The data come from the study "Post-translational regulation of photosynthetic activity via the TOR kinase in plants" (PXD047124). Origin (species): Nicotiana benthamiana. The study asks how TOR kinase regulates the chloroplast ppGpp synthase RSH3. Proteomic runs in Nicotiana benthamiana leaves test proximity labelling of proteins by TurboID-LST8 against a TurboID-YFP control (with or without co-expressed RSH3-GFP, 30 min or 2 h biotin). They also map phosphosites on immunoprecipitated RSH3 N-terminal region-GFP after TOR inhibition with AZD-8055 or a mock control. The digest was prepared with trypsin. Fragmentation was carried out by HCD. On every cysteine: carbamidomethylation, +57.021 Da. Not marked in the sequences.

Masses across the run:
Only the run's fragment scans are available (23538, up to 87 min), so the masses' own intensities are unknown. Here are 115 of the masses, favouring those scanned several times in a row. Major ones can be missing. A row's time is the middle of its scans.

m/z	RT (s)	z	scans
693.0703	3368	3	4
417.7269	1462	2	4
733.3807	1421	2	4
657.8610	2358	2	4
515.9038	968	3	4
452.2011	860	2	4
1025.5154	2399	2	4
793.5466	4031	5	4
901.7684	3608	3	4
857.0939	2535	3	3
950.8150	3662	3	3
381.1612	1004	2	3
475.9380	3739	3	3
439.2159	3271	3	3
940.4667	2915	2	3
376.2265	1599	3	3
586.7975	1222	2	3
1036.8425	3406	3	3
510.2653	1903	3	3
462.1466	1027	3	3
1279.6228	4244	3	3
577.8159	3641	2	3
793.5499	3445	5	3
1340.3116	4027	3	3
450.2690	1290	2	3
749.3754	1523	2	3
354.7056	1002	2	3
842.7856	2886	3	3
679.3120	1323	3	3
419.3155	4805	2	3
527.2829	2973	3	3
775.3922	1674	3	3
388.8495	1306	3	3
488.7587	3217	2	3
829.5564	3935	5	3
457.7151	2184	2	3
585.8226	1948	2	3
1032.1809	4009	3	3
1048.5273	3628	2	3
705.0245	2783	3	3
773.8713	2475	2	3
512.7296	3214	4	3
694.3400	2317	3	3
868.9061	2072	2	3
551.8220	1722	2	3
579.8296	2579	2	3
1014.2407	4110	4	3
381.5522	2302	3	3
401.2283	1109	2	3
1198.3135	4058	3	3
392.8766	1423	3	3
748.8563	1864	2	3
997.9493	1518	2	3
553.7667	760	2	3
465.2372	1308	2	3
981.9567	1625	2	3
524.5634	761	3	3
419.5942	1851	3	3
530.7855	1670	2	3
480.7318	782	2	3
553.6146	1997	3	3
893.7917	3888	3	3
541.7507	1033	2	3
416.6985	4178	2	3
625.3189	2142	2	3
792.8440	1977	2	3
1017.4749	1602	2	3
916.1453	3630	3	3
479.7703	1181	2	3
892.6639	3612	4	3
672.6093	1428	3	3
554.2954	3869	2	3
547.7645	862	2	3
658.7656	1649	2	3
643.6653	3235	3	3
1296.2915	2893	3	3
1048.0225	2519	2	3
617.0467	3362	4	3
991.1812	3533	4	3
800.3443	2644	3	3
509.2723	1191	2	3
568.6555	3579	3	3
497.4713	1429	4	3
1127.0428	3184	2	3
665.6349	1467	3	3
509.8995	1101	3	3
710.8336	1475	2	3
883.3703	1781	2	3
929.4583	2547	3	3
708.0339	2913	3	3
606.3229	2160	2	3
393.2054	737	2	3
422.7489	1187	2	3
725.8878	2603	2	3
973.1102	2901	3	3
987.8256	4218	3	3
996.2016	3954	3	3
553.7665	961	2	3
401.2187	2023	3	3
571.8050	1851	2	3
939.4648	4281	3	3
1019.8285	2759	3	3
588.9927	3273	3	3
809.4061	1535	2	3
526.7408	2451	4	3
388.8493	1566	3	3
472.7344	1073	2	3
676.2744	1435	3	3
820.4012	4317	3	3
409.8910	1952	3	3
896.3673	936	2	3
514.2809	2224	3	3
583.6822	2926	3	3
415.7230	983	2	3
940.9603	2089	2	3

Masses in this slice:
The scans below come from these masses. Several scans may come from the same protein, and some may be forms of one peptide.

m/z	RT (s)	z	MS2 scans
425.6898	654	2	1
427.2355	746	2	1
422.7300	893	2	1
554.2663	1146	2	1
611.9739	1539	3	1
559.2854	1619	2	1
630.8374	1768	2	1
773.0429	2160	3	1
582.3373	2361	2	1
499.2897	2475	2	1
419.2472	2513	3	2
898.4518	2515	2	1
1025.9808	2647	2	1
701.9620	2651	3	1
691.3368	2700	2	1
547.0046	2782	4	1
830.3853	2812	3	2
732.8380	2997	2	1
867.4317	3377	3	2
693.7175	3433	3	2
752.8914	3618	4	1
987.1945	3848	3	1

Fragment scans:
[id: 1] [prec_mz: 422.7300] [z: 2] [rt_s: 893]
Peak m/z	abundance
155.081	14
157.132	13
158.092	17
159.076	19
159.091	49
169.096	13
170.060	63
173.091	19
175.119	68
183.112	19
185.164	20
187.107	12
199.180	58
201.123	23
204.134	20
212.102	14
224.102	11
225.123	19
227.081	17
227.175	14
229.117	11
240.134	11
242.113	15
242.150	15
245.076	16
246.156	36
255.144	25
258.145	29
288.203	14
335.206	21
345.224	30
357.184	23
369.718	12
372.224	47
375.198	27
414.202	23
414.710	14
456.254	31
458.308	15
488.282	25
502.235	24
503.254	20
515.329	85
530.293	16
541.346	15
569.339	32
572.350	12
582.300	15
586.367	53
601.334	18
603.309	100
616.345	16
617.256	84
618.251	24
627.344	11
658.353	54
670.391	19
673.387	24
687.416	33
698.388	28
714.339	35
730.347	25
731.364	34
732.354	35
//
Peaks accounted for: 175.119 -> y1, 246.156 -> y2, 375.198 -> y3, 488.282 -> y4, 603.309 -> y5, 731.364 -> y6, 242.150 -> b2, 158.092 -> y1-NH3, 357.184 -> y3-H2O, 714.339 -> y6-NH3, 225.123 -> b2-NH3
Proposed sequence: LQDIEAR (confident, 99%)
From: Histidinol dehydrogenase, chloroplastic (LOC104249467, A0A1U7YJD5, Nicotiana sylvestris)
Another precursor seems to contribute: WGASAPAGK/2 at m/z 422.72, with 204.134 -> y2, 372.224 -> y4, 530.293 -> y6, 601.334 -> y7, 658.353 -> y8

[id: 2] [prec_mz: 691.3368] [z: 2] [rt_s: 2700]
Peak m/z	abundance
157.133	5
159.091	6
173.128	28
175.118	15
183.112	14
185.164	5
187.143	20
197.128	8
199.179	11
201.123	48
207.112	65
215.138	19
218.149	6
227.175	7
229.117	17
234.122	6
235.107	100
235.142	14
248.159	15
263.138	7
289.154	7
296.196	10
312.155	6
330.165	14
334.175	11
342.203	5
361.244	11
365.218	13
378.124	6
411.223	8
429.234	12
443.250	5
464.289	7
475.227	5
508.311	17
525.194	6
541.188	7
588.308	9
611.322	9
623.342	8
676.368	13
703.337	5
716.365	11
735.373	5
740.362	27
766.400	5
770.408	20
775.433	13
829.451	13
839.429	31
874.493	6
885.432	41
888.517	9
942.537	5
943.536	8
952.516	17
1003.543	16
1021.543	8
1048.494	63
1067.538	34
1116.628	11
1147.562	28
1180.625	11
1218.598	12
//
Peaks accounted for: 248.159 -> y2, 361.244 -> y3, 508.311 -> y4, 623.342 -> y5, 770.408 -> y6, 885.432 -> y7, 1048.494 -> y8, 1147.562 -> y9, 1218.598 -> y10, 235.107 -> b2, 334.175 -> b3, 207.112 -> a2, 525.194 -> internal DFDF, 541.188 -> internal YDFD
Proposed sequence: YAVYDFDFLTK (confident, 99%)
From: Actin-depolymerizing factor 2-like (LOC104225302, A0A1U7W5Q9, Nicotiana sylvestris)
Another precursor seems to contribute: VTIDLVEM[+15.9949]VFAK/2 at m/z 690.88, with 201.123 -> b2, 218.149 -> y2, 365.218 -> y3, 429.234 -> b4, 611.322 -> y5, 740.362 -> y6, 839.429 -> y7, 952.516 -> y8, 1067.538 -> y9, 1180.625 -> y10

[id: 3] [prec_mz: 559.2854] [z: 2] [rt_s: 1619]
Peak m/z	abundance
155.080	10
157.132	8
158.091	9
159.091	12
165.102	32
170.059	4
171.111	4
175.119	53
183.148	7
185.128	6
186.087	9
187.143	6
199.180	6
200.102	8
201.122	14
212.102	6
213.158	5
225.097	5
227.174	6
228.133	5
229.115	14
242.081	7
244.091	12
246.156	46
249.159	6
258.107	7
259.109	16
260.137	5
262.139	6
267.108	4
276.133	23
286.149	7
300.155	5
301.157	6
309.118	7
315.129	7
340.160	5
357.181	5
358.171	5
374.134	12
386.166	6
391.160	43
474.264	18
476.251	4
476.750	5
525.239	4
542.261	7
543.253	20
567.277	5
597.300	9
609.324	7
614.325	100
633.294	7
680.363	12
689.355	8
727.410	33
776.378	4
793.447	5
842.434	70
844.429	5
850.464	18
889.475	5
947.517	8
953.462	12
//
Peaks accounted for: 175.119 -> y1, 614.325 -> y5, 727.410 -> y6, 842.434 -> y7, 276.133 -> b2, 391.160 -> b3, 158.091 -> y1-NH3, 597.300 -> y5-NH3, 953.462 -> y8-NH3, 476.750 -> y8-H2O++, 259.109 -> b2-NH3, 374.134 -> b3-NH3, 212.102 -> internal PN, 228.133 -> internal NI, 244.091 -> internal QD
Proposed sequence: FQDIPNIDR (confident, 99%)
From: Zinc-metallopeptidase, peroxisomal (LOC104244490, A0A1U7Y262, Nicotiana sylvestris)

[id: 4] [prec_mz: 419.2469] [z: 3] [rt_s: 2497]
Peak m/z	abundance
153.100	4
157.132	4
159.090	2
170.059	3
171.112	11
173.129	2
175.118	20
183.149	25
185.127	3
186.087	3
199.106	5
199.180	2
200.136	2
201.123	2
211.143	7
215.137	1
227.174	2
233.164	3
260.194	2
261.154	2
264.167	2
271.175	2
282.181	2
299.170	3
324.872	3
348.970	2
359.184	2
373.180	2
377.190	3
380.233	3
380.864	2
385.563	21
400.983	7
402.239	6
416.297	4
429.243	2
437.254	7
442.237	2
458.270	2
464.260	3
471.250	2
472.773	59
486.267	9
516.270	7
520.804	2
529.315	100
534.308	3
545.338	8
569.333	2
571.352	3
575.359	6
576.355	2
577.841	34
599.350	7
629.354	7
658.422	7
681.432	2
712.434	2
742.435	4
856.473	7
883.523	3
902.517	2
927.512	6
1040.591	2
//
Peaks accounted for: 175.118 -> y1, 377.190 -> y2, 380.233 -> y5++, 437.254 -> y6++, 472.773 -> y7++, 529.315 -> y8++, 577.841 -> y9++, 385.563 -> y9+++, 199.106 -> b2, 359.184 -> y2-H2O, 516.270 -> y3-NH3, 629.354 -> y4-NH3, 742.435 -> y5-NH3, 856.473 -> y6-NH3, 927.512 -> y7-NH3, 464.260 -> y7-NH3++, 1040.591 -> y8-NH3, 520.804 -> y8-NH3++, 569.333 -> y9-NH3++, 171.112 -> a2, 157.132 -> internal LA-CO, 183.149 -> internal PL-CO, 185.127 -> internal LA, 186.087 -> internal AN, 199.180 -> internal LI-CO, 211.143 -> internal PL, 227.174 -> internal LI, 282.181 -> internal PLA, 299.170 -> internal LAN, 159.090 -> Imm-W
Proposed sequence: TPLANLIRW[+15.9949]R (probable, 90%)
From: Photosystem I P700 chlorophyll a apoprotein A2 (psaB, Q3C1H9, Nicotiana sylvestris)

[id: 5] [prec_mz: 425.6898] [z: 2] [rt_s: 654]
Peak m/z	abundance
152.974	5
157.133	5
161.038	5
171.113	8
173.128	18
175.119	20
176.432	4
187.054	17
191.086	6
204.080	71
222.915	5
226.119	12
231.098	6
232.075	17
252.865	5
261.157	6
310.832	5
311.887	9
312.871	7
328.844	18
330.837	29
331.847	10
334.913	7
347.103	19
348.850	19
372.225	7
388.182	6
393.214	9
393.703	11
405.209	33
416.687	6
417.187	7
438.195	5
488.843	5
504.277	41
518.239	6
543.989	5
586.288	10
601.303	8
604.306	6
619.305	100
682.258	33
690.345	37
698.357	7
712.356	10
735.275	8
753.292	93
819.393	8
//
Peaks accounted for: 175.119 -> y1, 405.209 -> y3, 504.277 -> y4, 619.305 -> y5, 690.345 -> y6, 232.075 -> b2, 347.103 -> b3, 388.182 -> y3-NH3, 204.080 -> a2, 416.687 -> parent-H2O++, 231.098 -> internal TE
Proposed sequence: CADVTER (confident, 99%)
From: Fructose-bisphosphate aldolase (LOC104236811, A0A1U7XHJ7, Nicotiana sylvestris)

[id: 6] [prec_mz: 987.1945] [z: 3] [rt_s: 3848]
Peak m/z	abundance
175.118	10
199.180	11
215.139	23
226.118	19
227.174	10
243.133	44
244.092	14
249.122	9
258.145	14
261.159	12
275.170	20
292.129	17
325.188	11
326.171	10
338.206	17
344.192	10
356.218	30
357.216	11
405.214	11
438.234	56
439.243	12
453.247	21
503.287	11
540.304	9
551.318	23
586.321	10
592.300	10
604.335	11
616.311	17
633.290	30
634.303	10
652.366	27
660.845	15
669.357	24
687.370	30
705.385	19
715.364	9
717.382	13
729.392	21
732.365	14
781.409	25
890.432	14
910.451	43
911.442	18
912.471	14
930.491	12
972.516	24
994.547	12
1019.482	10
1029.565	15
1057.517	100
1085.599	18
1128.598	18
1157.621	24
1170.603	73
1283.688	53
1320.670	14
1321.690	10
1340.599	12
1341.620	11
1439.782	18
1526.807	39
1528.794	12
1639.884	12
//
Peaks accounted for: 275.170 -> y2, 438.234 -> y3, 551.318 -> y4, 652.366 -> y5, 781.409 -> y6, 910.451 -> y7, 1057.517 -> y8, 1170.603 -> y9, 1283.688 -> y10, 1439.782 -> y12, 1526.807 -> y13, 1639.884 -> y14, 243.133 -> b2, 356.218 -> b3, 503.287 -> b4, 604.335 -> b5, 705.385 -> b6, 930.491 -> b9, 1029.565 -> b10, 1157.621 -> b11, 1320.670 -> b12, 258.145 -> y2-NH3, 338.206 -> b3-H2O, 586.321 -> b5-H2O, 687.370 -> b6-H2O, 215.139 -> a2, 199.180 -> internal LL-CO, 226.118 -> internal PGA, 227.174 -> internal LL, 249.122 -> internal FT, 261.159 -> internal LF, 292.129 -> internal QY, 325.188 -> internal PGAV, 405.214 -> internal QYL, 453.247 -> internal PGAVQ, 616.311 -> internal PGAVQY
Proposed sequence: ELLFTTPGAVQYLSGVILFEETLYQK (confident, 99%)
From: Fructose-bisphosphate aldolase (LOC104236811, A0A1U7XHJ7, Nicotiana sylvestris)

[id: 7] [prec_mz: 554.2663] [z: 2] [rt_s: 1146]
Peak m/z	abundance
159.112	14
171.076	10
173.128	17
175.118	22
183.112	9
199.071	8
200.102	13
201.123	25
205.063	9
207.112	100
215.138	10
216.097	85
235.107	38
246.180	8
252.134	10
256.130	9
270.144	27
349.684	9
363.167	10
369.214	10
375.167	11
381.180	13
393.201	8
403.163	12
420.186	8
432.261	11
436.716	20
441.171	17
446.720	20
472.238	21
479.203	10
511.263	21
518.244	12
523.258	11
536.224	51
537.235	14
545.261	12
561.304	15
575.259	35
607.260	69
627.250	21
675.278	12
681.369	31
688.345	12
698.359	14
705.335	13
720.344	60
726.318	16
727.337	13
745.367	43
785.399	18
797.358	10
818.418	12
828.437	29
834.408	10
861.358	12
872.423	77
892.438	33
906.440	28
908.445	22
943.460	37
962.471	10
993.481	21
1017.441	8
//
Peaks accounted for: 381.180 -> y3, 518.244 -> y4, 575.259 -> y5, 688.345 -> y6, 745.367 -> y7, 892.438 -> y8, 446.720 -> y8++, 216.097 -> b2, 363.167 -> b3, 420.186 -> b4, 511.263 -> y5-CH4SO, 681.369 -> y7-CH4SO, 828.437 -> y8-CH4SO, 199.071 -> b2-NH3, 403.163 -> b4-NH3, 797.358 -> b8-NH3, 545.261 -> parent-H2O++
Proposed sequence: TNFGIGHSM[+15.9949]K (confident, 99%)
From: Photosystem I P700 chlorophyll a apoprotein A2 (psaB, Q3C1H9, Nicotiana sylvestris)
Another precursor seems to contribute: ISSVLAGGSCR/2 at m/z 553.78, with 175.118 -> y1, 201.123 -> b2, 479.203 -> y4, 536.224 -> y5, 607.260 -> y6, 720.344 -> y7, 993.481 -> y10

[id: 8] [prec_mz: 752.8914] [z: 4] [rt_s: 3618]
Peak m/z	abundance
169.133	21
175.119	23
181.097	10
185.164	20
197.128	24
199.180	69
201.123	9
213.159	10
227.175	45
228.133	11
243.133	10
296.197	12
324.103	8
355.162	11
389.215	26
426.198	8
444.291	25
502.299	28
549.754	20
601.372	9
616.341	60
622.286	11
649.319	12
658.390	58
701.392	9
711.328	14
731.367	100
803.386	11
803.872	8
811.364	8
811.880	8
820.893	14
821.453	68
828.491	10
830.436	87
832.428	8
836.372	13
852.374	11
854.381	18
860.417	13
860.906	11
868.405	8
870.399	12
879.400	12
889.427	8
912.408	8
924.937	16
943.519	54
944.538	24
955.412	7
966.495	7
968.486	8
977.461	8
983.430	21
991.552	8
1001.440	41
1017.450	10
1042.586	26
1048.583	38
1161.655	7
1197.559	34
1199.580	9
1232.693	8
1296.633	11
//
Peaks accounted for: no ion series assigned
Proposed sequence: unidentified

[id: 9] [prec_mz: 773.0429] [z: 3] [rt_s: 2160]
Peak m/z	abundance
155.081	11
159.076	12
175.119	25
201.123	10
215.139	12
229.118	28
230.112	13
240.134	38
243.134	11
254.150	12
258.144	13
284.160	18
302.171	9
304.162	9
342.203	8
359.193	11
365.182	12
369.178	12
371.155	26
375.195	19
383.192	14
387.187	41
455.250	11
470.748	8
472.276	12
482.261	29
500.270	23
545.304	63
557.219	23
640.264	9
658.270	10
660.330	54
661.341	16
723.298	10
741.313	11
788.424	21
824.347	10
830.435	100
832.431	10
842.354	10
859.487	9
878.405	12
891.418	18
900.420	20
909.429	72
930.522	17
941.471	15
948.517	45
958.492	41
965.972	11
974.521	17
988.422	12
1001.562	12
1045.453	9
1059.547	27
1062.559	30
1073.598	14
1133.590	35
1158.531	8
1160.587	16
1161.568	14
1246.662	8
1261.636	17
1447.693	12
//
Peaks accounted for: 175.119 -> y1, 304.162 -> y2, 375.195 -> y3, 545.304 -> y5, 660.330 -> y6, 830.435 -> y8, 958.492 -> y9, 1059.547 -> y10, 1160.587 -> y11, 1261.636 -> y12, 1447.693 -> y14, 909.429 -> y18++, 965.972 -> y19++, 159.076 -> b2, 258.144 -> b3, 387.187 -> b4, 500.270 -> b5, 941.471 -> y9-NH3, 470.748 -> y9-H2O++, 900.420 -> y18-H2O++, 240.134 -> b3-H2O, 369.178 -> b4-H2O, 482.261 -> b5-H2O, 359.193 -> a4, 472.276 -> a5, 155.081 -> internal PG, 201.123 -> internal TV, 215.139 -> internal EL-CO, 229.118 -> internal VE, 230.112 -> internal TQ, 243.134 -> internal EL, 342.203 -> internal VEL, 371.155 -> internal PGTD, 557.219 -> internal PGTDGE
Proposed sequence: GTVELPGTDGETTTQGLDGLAER (confident, 99%)
From: Fructose-bisphosphate aldolase (LOC104236811, A0A1U7XHJ7, Nicotiana sylvestris) (or a close relative)

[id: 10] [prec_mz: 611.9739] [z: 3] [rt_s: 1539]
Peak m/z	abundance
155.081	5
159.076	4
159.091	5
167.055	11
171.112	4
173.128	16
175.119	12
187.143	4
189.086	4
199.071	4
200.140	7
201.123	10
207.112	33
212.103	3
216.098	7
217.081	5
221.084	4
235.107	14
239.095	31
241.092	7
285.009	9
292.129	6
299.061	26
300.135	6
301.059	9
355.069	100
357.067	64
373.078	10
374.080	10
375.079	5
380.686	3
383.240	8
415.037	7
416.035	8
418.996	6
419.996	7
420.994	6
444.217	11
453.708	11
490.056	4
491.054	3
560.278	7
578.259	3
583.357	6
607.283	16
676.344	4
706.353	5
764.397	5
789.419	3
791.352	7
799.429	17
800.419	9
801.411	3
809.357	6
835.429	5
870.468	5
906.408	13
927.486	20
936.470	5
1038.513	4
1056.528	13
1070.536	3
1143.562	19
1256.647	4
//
Peaks accounted for: 383.240 -> y3, 583.357 -> y5, 799.429 -> y7, 870.468 -> y8, 927.486 -> y9, 1056.528 -> y10, 1143.562 -> y11, 1256.647 -> y12, 235.107 -> b2, 292.129 -> b3, 578.259 -> b6, 1038.513 -> y10-H2O, 207.112 -> a2, 216.098 -> internal GAS
Proposed sequence: YAGATNLSEGASESLHVK (confident, 99%)
From: Fructose-bisphosphate aldolase (LOC104236811, A0A1U7XHJ7, Nicotiana sylvestris)

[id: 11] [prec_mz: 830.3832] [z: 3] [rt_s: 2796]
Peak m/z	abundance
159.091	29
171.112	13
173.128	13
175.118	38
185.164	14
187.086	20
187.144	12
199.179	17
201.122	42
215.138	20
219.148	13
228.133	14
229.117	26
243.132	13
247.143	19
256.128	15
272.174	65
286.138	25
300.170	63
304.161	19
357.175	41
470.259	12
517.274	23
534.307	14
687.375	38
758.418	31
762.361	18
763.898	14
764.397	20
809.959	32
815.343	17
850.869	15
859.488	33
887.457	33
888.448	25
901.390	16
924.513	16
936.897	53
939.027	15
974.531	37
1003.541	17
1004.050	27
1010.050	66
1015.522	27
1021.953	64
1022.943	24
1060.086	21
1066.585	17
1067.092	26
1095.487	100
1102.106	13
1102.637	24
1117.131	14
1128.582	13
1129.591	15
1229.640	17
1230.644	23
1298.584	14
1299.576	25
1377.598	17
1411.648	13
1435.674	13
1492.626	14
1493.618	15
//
Peaks accounted for: 175.118 -> y1, 304.161 -> y2, 762.361 -> y6, 1377.598 -> y11, 1492.626 -> y12, 815.343 -> y13++, 850.869 -> y14++, 901.390 -> y15++, 936.897 -> y16++, 1021.953 -> y18++, 1095.487 -> y19++, 300.170 -> b2, 272.174 -> a2, 159.091 -> Imm-W, 1493.618 -> y12 iso1
Proposed sequence: IWFGIATAHDFESHDDITEER (confident, 99%)
From: Photosystem I P700 chlorophyll a apoprotein A2 (psaB, Q3C1H9, Nicotiana sylvestris)

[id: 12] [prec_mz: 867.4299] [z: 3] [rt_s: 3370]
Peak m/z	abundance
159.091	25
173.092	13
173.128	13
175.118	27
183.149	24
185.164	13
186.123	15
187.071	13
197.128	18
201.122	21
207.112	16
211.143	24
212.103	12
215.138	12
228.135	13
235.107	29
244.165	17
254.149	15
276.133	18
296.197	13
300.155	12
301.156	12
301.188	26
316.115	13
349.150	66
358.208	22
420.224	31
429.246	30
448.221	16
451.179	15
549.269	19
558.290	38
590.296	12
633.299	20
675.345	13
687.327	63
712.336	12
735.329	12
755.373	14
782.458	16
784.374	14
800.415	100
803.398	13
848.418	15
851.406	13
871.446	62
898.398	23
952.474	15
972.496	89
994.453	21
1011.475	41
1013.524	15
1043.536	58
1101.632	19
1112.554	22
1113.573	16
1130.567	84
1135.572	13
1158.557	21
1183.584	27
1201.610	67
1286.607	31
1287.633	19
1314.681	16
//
Peaks accounted for: 244.165 -> y2, 301.188 -> y3, 358.208 -> y4, 429.246 -> y5, 558.290 -> y6, 687.327 -> y7, 800.415 -> y8, 871.446 -> y9, 972.496 -> y10, 1043.536 -> y11, 1130.567 -> y12, 1201.610 -> y13, 1314.681 -> y14, 1183.584 -> y23++, 235.107 -> b2, 349.150 -> b3, 448.221 -> b4, 549.269 -> b5, 712.336 -> b6, 898.398 -> b8, 1011.475 -> b9, 1158.557 -> b10, 1286.607 -> b11, 1112.554 -> y12-H2O, 994.453 -> b9-NH3, 207.112 -> a2, 420.224 -> a4, 173.092 -> internal AT, 173.128 -> internal VT-CO, 187.071 -> internal AD, 201.122 -> internal VT, 212.103 -> internal GGP, 276.133 -> internal FQ, 300.155 -> internal ADL, 451.179 -> internal TYAD
Proposed sequence: YANVTYADLFQLASATAIEEAGGPK (probable, 90%)
From: Probable L-ascorbate peroxidase 6, chloroplastic isoform X1 (LOC104233186, A0A1U7XEF1, Nicotiana sylvestris)

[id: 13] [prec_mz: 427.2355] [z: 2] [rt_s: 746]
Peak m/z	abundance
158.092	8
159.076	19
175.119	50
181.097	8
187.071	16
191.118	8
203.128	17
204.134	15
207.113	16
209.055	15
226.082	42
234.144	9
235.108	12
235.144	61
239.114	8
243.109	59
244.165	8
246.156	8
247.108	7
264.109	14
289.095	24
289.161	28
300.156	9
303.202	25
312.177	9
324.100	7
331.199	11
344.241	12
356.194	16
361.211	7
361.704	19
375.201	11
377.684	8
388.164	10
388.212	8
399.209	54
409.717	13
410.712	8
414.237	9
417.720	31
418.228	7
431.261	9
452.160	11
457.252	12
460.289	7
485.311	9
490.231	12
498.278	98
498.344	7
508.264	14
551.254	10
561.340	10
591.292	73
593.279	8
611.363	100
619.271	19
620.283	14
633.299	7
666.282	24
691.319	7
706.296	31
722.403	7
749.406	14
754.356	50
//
Peaks accounted for: 175.119 -> y1, 312.177 -> y2, 399.209 -> y3, 498.278 -> y4, 611.363 -> y5, 243.109 -> b2, 356.194 -> b3, 158.092 -> y1-NH3, 361.211 -> y6-H2O++, 361.704 -> y6-NH3++, 226.082 -> b2-NH3, 418.228 -> parent-H2O++
Proposed sequence: NQLVSHR (confident, 99%)
From: H(+)-transporting two-sector ATPase (orfB, A0A172ELT8, Nicotiana tabacum)

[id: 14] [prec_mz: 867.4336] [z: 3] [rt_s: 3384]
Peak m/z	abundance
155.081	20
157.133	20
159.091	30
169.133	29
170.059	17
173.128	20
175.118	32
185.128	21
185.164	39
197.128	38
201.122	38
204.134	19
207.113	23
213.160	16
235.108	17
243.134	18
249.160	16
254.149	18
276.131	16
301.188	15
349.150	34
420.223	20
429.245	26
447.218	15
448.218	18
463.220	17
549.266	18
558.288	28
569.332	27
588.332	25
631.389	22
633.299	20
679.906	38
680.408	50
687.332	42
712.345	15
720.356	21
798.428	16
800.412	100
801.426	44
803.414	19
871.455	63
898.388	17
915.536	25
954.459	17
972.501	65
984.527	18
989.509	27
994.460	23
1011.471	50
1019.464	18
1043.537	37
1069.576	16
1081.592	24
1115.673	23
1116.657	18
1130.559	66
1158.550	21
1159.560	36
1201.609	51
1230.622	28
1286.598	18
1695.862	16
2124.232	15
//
The same precursor as scan 12 and at about the same time. Recurring here: scan 12's y6, y7, y8, y9, y10, y11, y12 and y13.
Peaks accounted for: 301.188 -> y3, 429.245 -> y5, 558.288 -> y6, 687.332 -> y7, 800.412 -> y8, 871.455 -> y9, 972.501 -> y10, 1043.537 -> y11, 1130.559 -> y12, 1201.609 -> y13, 235.108 -> b2, 349.150 -> b3, 448.218 -> b4, 549.266 -> b5, 898.388 -> b8, 1011.471 -> b9, 1158.550 -> b10, 1286.598 -> b11, 994.460 -> b9-NH3, 207.113 -> a2, 420.223 -> a4, 155.081 -> internal GP, 157.133 -> internal LA-CO, 173.128 -> internal VT-CO, 185.128 -> internal LA, 201.122 -> internal VT, 243.134 -> internal IE, 276.131 -> internal FQ, 463.220 -> internal YADL
Proposed sequence: YANVTYADLFQLASATAIEEAGGPK (confident, 99%)
From: Probable L-ascorbate peroxidase 6, chloroplastic isoform X1 (LOC104233186, A0A1U7XEF1, Nicotiana sylvestris)

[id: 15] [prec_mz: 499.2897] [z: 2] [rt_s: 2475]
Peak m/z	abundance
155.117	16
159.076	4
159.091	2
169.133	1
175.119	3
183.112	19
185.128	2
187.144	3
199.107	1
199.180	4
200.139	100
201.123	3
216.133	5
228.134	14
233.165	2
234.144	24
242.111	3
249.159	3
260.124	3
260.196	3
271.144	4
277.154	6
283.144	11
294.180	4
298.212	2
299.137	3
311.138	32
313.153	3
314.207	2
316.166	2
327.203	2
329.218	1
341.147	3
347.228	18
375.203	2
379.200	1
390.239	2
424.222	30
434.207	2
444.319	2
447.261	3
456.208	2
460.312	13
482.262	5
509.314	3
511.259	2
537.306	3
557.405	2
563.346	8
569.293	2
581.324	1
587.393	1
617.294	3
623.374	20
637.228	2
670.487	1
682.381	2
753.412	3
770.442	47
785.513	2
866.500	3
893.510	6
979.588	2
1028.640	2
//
Peaks accounted for: 234.144 -> y2, 347.228 -> y3, 460.312 -> y4, 623.374 -> y5, 770.442 -> y6, 228.134 -> b2, 375.203 -> b3, 216.133 -> y2-H2O, 329.218 -> y3-H2O, 753.412 -> y6-NH3, 866.500 -> y7-NH3, 200.139 -> a2, 183.112 -> internal IS-H2O, 201.123 -> internal IS, 249.159 -> internal YL-CO, 277.154 -> internal YL, 283.144 -> internal FY-CO, 311.138 -> internal FY, 314.207 -> internal LIS, 390.239 -> internal YLI, 424.222 -> internal IFY, 537.306 -> internal IFYL
Proposed sequence: NIFYLISK (confident, 99%)
From: H(+)-transporting two-sector ATPase (orfB, A0A172ELT8, Nicotiana tabacum)
Another precursor seems to contribute: TGTIPDKDILALIK/3 at m/z 499.97, with 159.076 -> b2, 260.124 -> b3, 260.196 -> y2, 444.319 -> y4, 557.405 -> y5, 670.487 -> y6, 785.513 -> y7

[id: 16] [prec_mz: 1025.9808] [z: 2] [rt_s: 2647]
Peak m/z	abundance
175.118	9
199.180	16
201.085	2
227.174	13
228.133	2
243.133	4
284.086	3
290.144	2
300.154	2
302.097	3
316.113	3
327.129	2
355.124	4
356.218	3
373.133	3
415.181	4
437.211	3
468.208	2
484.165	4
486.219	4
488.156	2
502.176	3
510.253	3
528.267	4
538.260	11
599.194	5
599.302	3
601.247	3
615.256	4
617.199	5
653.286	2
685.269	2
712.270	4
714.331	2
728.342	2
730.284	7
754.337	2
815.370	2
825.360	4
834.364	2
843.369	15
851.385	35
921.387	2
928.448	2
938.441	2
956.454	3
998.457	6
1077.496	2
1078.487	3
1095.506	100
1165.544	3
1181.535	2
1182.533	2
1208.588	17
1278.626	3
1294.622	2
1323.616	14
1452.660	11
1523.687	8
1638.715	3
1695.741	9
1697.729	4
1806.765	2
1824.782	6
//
Peaks accounted for: 175.118 -> y1, 290.144 -> y2, 437.211 -> y3, 538.260 -> y4, 653.286 -> y5, 754.337 -> y6, 851.385 -> y7, 998.457 -> y8, 1095.506 -> y9, 1208.588 -> y10, 1323.616 -> y11, 1452.660 -> y12, 1523.687 -> y13, 1638.715 -> y14, 1695.741 -> y15, 1824.782 -> y16, 227.174 -> b2, 356.218 -> b3, 528.267 -> b5, 599.302 -> b6, 728.342 -> b7, 843.369 -> b8, 956.454 -> b9, 834.364 -> y7-NH3, 1077.496 -> y9-H2O, 1078.487 -> y9-NH3, 1806.765 -> y16-H2O, 510.253 -> b5-H2O, 825.360 -> b8-H2O, 938.441 -> b9-H2O, 199.180 -> a2, 815.370 -> a8, 201.085 -> internal AE, 243.133 -> internal LE, 284.086 -> internal EGD-H2O, 300.154 -> internal LEG, 302.097 -> internal EGD, 316.113 -> internal DAE, 373.133 -> internal EGDA, 415.181 -> internal LEGD
Proposed sequence: ILEGDAEDLPFPTDTFDR (confident, 99%)
From: 2-methyl-6-phytyl-1,4-hydroquinone methyltransferase, chloroplastic-like (LOC104210164, A0A1U7UX01, Nicotiana sylvestris)

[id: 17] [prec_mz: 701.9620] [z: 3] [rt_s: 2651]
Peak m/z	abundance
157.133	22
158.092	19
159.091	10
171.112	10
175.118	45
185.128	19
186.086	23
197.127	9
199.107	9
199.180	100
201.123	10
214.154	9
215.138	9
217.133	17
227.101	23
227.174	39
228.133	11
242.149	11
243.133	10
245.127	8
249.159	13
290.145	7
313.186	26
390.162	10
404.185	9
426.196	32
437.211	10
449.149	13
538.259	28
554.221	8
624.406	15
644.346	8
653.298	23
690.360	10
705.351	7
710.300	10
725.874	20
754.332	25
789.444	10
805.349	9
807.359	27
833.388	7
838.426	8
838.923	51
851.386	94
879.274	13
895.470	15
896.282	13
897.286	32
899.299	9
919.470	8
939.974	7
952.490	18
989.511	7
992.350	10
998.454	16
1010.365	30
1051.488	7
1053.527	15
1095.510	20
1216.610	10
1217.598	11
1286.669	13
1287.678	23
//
Compared with scan 16, this peptide measures about 52.92 Da heavier. Shared peaks include scan 16's y1, y2, y3, y4, y6, y7, y8 and y9. Moved by the same mass: scan 16's b8 to 896.282.
Peaks accounted for: 175.118 -> y1, 290.145 -> y2, 437.211 -> y3, 538.259 -> y4, 754.332 -> y6, 851.386 -> y7, 426.196 -> y7++, 998.454 -> y8, 1095.510 -> y9, 227.174 -> b2, 896.282 -> b8, 158.092 -> y1-NH3, 199.180 -> a2, 171.112 -> internal PT-CO, 199.107 -> internal PT, 215.138 -> internal LE-CO, 217.133 -> internal PF-CO, 243.133 -> internal LE, 245.127 -> internal PF
Proposed sequence: ILEGDAEDLPFPTDTFDR with an iron(III) ion in place of three protons (+52.911 Da); the site is not settled (probable, 90%)
From: 2-methyl-6-phytyl-1,4-hydroquinone methyltransferase, chloroplastic-like (LOC104210164, A0A1U7UX01, Nicotiana sylvestris)

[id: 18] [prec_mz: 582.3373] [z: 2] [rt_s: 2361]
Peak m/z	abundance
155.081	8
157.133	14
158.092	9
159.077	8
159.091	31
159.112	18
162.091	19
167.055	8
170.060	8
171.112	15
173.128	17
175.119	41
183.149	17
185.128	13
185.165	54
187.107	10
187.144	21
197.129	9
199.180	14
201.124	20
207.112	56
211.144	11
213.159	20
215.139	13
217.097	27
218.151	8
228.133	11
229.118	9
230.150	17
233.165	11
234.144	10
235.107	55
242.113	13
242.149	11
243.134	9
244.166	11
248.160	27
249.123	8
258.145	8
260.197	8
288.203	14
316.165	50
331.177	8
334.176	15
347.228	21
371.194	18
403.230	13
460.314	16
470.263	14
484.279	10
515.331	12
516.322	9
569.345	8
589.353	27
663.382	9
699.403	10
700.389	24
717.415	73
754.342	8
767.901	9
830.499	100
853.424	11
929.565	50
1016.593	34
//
Peaks accounted for: 248.160 -> y2, 347.228 -> y3, 460.314 -> y4, 589.353 -> y5, 717.415 -> y6, 830.499 -> y7, 929.565 -> y8, 1016.593 -> y9, 235.107 -> b2, 334.176 -> b3, 230.150 -> y2-H2O, 699.403 -> y6-H2O, 700.389 -> y6-NH3, 217.097 -> b2-H2O, 316.165 -> b3-H2O, 207.112 -> a2, 159.112 -> internal SV-CO, 173.128 -> internal VT-CO, 185.165 -> internal VI-CO, 187.107 -> internal SV, 201.124 -> internal VT, 213.159 -> internal VI, 215.139 -> internal EL-CO, 242.149 -> internal IQ, 243.134 -> internal EL, 371.194 -> internal IQE, 470.263 -> internal VIQE, 484.279 -> internal IQEL
Proposed sequence: FSVIQELVTK (confident, 99%)
From: Zinc-metallopeptidase, peroxisomal (LOC104244490, A0A1U7Y262, Nicotiana sylvestris)

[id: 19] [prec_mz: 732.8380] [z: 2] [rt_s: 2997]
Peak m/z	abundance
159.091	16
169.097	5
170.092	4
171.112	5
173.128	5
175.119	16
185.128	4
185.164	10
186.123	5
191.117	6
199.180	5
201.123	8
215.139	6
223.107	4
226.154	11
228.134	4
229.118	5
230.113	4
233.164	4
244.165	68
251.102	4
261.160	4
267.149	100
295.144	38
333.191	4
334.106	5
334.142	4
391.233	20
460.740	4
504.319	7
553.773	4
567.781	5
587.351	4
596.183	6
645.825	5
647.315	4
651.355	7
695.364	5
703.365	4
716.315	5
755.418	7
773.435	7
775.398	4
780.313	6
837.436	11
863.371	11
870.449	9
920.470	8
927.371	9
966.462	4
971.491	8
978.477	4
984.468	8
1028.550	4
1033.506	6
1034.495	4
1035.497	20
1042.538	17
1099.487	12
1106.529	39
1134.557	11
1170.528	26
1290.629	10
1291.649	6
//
Peaks accounted for: 244.165 -> y2, 391.233 -> y3, 504.319 -> y4, 651.355 -> y5, 837.436 -> y6, 984.468 -> y7, 1099.487 -> y8, 1170.528 -> y9, 295.144 -> b2, 226.154 -> y2-H2O, 587.351 -> y5-CH4SO, 773.435 -> y6-CH4SO, 920.470 -> y7-CH4SO, 1035.497 -> y8-CH4SO, 1106.529 -> y9-CH4SO, 267.149 -> a2, 233.164 -> internal LF-CO, 261.160 -> internal LF, 334.106 -> internal ADM[+15.9949], 334.142 -> internal FAD, 596.183 -> internal DM[+15.9949]WM[+15.9949], 159.091 -> Imm-W
Proposed sequence: FFADM[+15.9949]WM[+15.9949]LFPK (confident, 99%)
From: 2-methyl-6-phytyl-1,4-hydroquinone methyltransferase, chloroplastic-like (LOC104210164, A0A1U7UX01, Nicotiana sylvestris)

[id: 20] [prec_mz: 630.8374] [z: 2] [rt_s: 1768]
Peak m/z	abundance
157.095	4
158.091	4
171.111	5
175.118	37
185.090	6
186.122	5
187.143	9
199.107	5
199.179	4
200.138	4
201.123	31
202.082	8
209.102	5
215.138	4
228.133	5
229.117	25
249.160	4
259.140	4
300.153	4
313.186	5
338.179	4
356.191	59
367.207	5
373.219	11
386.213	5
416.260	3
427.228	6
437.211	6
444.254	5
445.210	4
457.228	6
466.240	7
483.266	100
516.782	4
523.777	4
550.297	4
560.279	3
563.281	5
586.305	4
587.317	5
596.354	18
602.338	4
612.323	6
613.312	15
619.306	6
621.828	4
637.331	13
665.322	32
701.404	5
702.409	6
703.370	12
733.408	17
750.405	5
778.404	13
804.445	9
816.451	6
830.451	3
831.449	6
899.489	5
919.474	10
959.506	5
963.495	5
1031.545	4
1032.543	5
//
Peaks accounted for: 175.118 -> y1, 386.213 -> y4, 483.266 -> y5, 596.354 -> y6, 733.408 -> y7, 367.207 -> y7++, 804.445 -> y8, 919.474 -> y9, 516.782 -> y10++, 229.117 -> b2, 457.228 -> b4, 665.322 -> b6, 778.404 -> b7, 158.091 -> y1-NH3, 466.240 -> y5-NH3, 201.123 -> a2, 637.331 -> a6, 621.828 -> parent-H2O++, 209.102 -> internal AH, 300.153 -> internal LDA, 437.211 -> internal LDAH
Proposed sequence: DLLDAHIPPGGR (confident, 99%)
From: Photosystem I P700 chlorophyll a apoprotein A2 (psaB, Q3C1H9, Nicotiana sylvestris)

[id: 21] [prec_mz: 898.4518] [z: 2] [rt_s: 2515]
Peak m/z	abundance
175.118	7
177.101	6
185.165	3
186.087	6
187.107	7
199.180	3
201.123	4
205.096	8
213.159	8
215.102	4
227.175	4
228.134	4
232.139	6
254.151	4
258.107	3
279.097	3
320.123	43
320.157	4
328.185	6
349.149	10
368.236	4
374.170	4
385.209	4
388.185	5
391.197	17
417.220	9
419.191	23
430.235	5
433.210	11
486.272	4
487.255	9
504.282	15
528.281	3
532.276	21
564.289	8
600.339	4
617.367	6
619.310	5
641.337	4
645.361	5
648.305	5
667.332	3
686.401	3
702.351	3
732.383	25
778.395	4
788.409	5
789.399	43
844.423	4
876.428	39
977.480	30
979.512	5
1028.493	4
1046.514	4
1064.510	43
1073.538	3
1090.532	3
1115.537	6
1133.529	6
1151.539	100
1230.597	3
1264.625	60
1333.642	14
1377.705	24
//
Peaks accounted for: 175.118 -> y1, 232.139 -> y2, 417.220 -> y4, 564.289 -> y5, 789.399 -> y8, 876.428 -> y9, 977.480 -> y10, 1151.539 -> y12, 1264.625 -> y13, 1377.705 -> y14, 205.096 -> b2, 320.123 -> b3, 419.191 -> b4, 532.276 -> b5, 645.361 -> b6, 732.383 -> b7, 1133.529 -> y12-H2O, 1046.514 -> b11-H2O, 177.101 -> a2, 391.197 -> a4, 504.282 -> a5, 617.367 -> a6, 185.165 -> internal VL-CO, 186.087 -> internal NA, 187.107 -> internal DV-CO, 199.180 -> internal LL-CO, 201.123 -> internal LS, 213.159 -> internal VL, 215.102 -> internal DV, 227.175 -> internal LL, 328.185 -> internal DVL
Proposed sequence: GFDVLLSSTSGPAFNAGR (confident, 99%)
From: Photosystem I P700 chlorophyll a apoprotein A2 (psaB, Q3C1H9, Nicotiana sylvestris)

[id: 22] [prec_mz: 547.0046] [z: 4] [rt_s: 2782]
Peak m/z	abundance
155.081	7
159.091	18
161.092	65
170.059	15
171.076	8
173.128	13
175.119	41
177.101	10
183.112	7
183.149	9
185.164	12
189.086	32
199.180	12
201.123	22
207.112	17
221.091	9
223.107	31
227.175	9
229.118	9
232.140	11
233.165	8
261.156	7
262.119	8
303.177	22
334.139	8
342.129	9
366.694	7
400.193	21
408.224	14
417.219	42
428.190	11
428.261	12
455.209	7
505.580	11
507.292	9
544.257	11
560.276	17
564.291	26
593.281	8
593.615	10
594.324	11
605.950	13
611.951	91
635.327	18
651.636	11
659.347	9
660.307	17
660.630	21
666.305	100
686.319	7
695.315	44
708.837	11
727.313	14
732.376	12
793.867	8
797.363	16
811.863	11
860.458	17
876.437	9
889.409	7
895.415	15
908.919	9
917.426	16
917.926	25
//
Compared with scan 21, the neutral mass is about 389.10 Da heavier. Recurring here: scan 21's y1, y2, y4, y5 and y9.
Peaks accounted for: 175.119 -> y1, 232.140 -> y2, 303.177 -> y3, 417.219 -> y4, 564.291 -> y5, 635.327 -> y6, 732.376 -> y7, 366.694 -> y7++, 876.437 -> y9, 917.426 -> y18++, 189.086 -> b2, 400.193 -> y4-NH3, 908.919 -> y18-NH3++, 171.076 -> b2-H2O, 334.139 -> b3-H2O, 161.092 -> a2, 917.926 -> y18++ iso1
Proposed sequence: TSYGFDVLLSSTSGPAFNAGR, carrying a potassium ion in place of a proton (+37.956 Da) at an undetermined site (probable, 90%)
From: Photosystem I P700 chlorophyll a apoprotein A2 (psaB, Q3C1H9, Nicotiana sylvestris)

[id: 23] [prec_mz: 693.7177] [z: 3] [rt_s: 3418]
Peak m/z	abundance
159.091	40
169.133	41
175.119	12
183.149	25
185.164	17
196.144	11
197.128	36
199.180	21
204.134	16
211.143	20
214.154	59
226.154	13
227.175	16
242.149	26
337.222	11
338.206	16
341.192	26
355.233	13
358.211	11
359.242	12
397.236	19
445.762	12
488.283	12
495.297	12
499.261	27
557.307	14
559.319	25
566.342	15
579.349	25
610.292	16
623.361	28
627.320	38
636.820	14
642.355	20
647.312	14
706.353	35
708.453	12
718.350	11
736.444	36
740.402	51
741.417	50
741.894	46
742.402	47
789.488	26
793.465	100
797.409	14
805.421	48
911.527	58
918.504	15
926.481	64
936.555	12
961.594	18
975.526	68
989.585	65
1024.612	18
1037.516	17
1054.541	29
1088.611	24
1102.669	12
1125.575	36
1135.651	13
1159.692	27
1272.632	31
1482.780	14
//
Peaks accounted for: 204.134 -> y2, 341.192 -> y3, 499.261 -> y5, 627.320 -> y6, 740.402 -> y7, 926.481 -> y8, 1054.541 -> y9, 1125.575 -> y10, 636.820 -> y11++, 1482.780 -> y13, 741.894 -> y13++, 242.149 -> b2, 355.233 -> b3, 610.292 -> y6-NH3, 1037.516 -> y9-NH3, 797.409 -> y14-H2O++, 337.222 -> b3-H2O, 338.206 -> b3-NH3, 579.349 -> b5-H2O, 789.488 -> b7-H2O, 936.555 -> b8-H2O, 1135.651 -> b10-H2O, 214.154 -> a2, 358.211 -> internal PIF, 557.307 -> internal PIFAQ, 159.091 -> Imm-W, 742.402 -> y13++ iso1
Proposed sequence: QILIEPIFAQWIQSAHGK (confident, 99%)
From: Photosystem I P700 chlorophyll a apoprotein A2 (psaB, Q3C1H9, Nicotiana sylvestris)

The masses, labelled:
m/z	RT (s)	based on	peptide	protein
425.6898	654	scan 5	CADVTER	Fructose-bisphosphate aldolase (A0A1U7XHJ7)
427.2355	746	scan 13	NQLVSHR	orfB
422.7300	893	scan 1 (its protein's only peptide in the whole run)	LQDIEAR	Histidinol dehydrogenase, chloroplastic (A0A1U7YJD5) (rests on one peptide)
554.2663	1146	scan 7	TNFGIGHSM[+15.9949]K	psaB
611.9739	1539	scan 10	YAGATNLSEGASESLHVK	Fructose-bisphosphate aldolase (A0A1U7XHJ7)
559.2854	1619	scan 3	FQDIPNIDR	Zinc-metallopeptidase, peroxisomal (A0A1U7Y262)
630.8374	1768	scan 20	DLLDAHIPPGGR	psaB
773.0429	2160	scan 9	GTVELPGTDGETTTQGLDGLAER	Fructose-bisphosphate aldolase (A0A1U7XHJ7) (or a close relative)
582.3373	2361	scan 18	FSVIQELVTK	Zinc-metallopeptidase, peroxisomal (A0A1U7Y262)
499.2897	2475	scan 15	NIFYLISK	orfB
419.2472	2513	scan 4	TPLANLIRW[+15.9949]R	psaB
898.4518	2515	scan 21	GFDVLLSSTSGPAFNAGR	psaB
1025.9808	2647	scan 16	ILEGDAEDLPFPTDTFDR	2-methyl-6-phytyl-1,4-hydroquinone methyltransferase, chloroplastic-like (A0A1U7UX01)
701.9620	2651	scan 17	ILEGDAEDLPFPTDTFDR plus an iron(III) ion in place of three protons (+52.911 Da), site not determined	2-methyl-6-phytyl-1,4-hydroquinone methyltransferase, chloroplastic-like (A0A1U7UX01)
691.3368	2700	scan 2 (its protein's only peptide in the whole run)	YAVYDFDFLTK	Actin-depolymerizing factor 2-like (A0A1U7W5Q9) (rests on one peptide)
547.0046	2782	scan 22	TSYGFDVLLSSTSGPAFNAGR, carrying a potassium ion in place of a proton (+37.956 Da) at an undetermined site	psaB
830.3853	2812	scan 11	IWFGIATAHDFESHDDITEER	psaB
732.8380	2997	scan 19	FFADM[+15.9949]WM[+15.9949]LFPK	2-methyl-6-phytyl-1,4-hydroquinone methyltransferase, chloroplastic-like (A0A1U7UX01)
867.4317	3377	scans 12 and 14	YANVTYADLFQLASATAIEEAGGPK	Probable L-ascorbate peroxidase 6, chloroplastic isoform X1 (A0A1U7XEF1)
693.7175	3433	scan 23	QILIEPIFAQWIQSAHGK	psaB
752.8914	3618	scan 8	unknown	-
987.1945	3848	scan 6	ELLFTTPGAVQYLSGVILFEETLYQK	Fructose-bisphosphate aldolase (A0A1U7XHJ7)

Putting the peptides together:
- Scans 3 and 18: 2 peptides of Zinc-metallopeptidase, peroxisomal (LOC104244490, A0A1U7Y262, Nicotiana sylvestris). These scans cover residues 235-243 and 618-627 of its 971 residues.
- Scans 4, 7, 11, 20, 21, 22 and 23: 7 peptides of Photosystem I P700 chlorophyll a apoprotein A2 (psaB, Q3C1H9, Nicotiana sylvestris). These scans cover residues 21-41, 293-314, 452-490 and 685-694 of its 734 residues.
- Scans 5, 6, 9 and 10: 4 peptides of Fructose-bisphosphate aldolase (LOC104236811, A0A1U7XHJ7, Nicotiana sylvestris). These scans cover residues 57-82, 107-129, 197-203 and 337-354 of its 358 residues. 1 of the peptides could also come from a close relative.
- Scans 13 and 15: 2 peptides of H(+)-transporting two-sector ATPase (orfB, A0A172ELT8, Nicotiana tabacum). These scans cover residues 45-51 and 119-126 of its 156 residues.
- Scans 16, 17 and 19: 2 peptides of 2-methyl-6-phytyl-1,4-hydroquinone methyltransferase, chloroplastic-like (LOC104210164, A0A1U7UX01, Nicotiana sylvestris). These scans cover residues 159-176 and 221-231 of its 335 residues.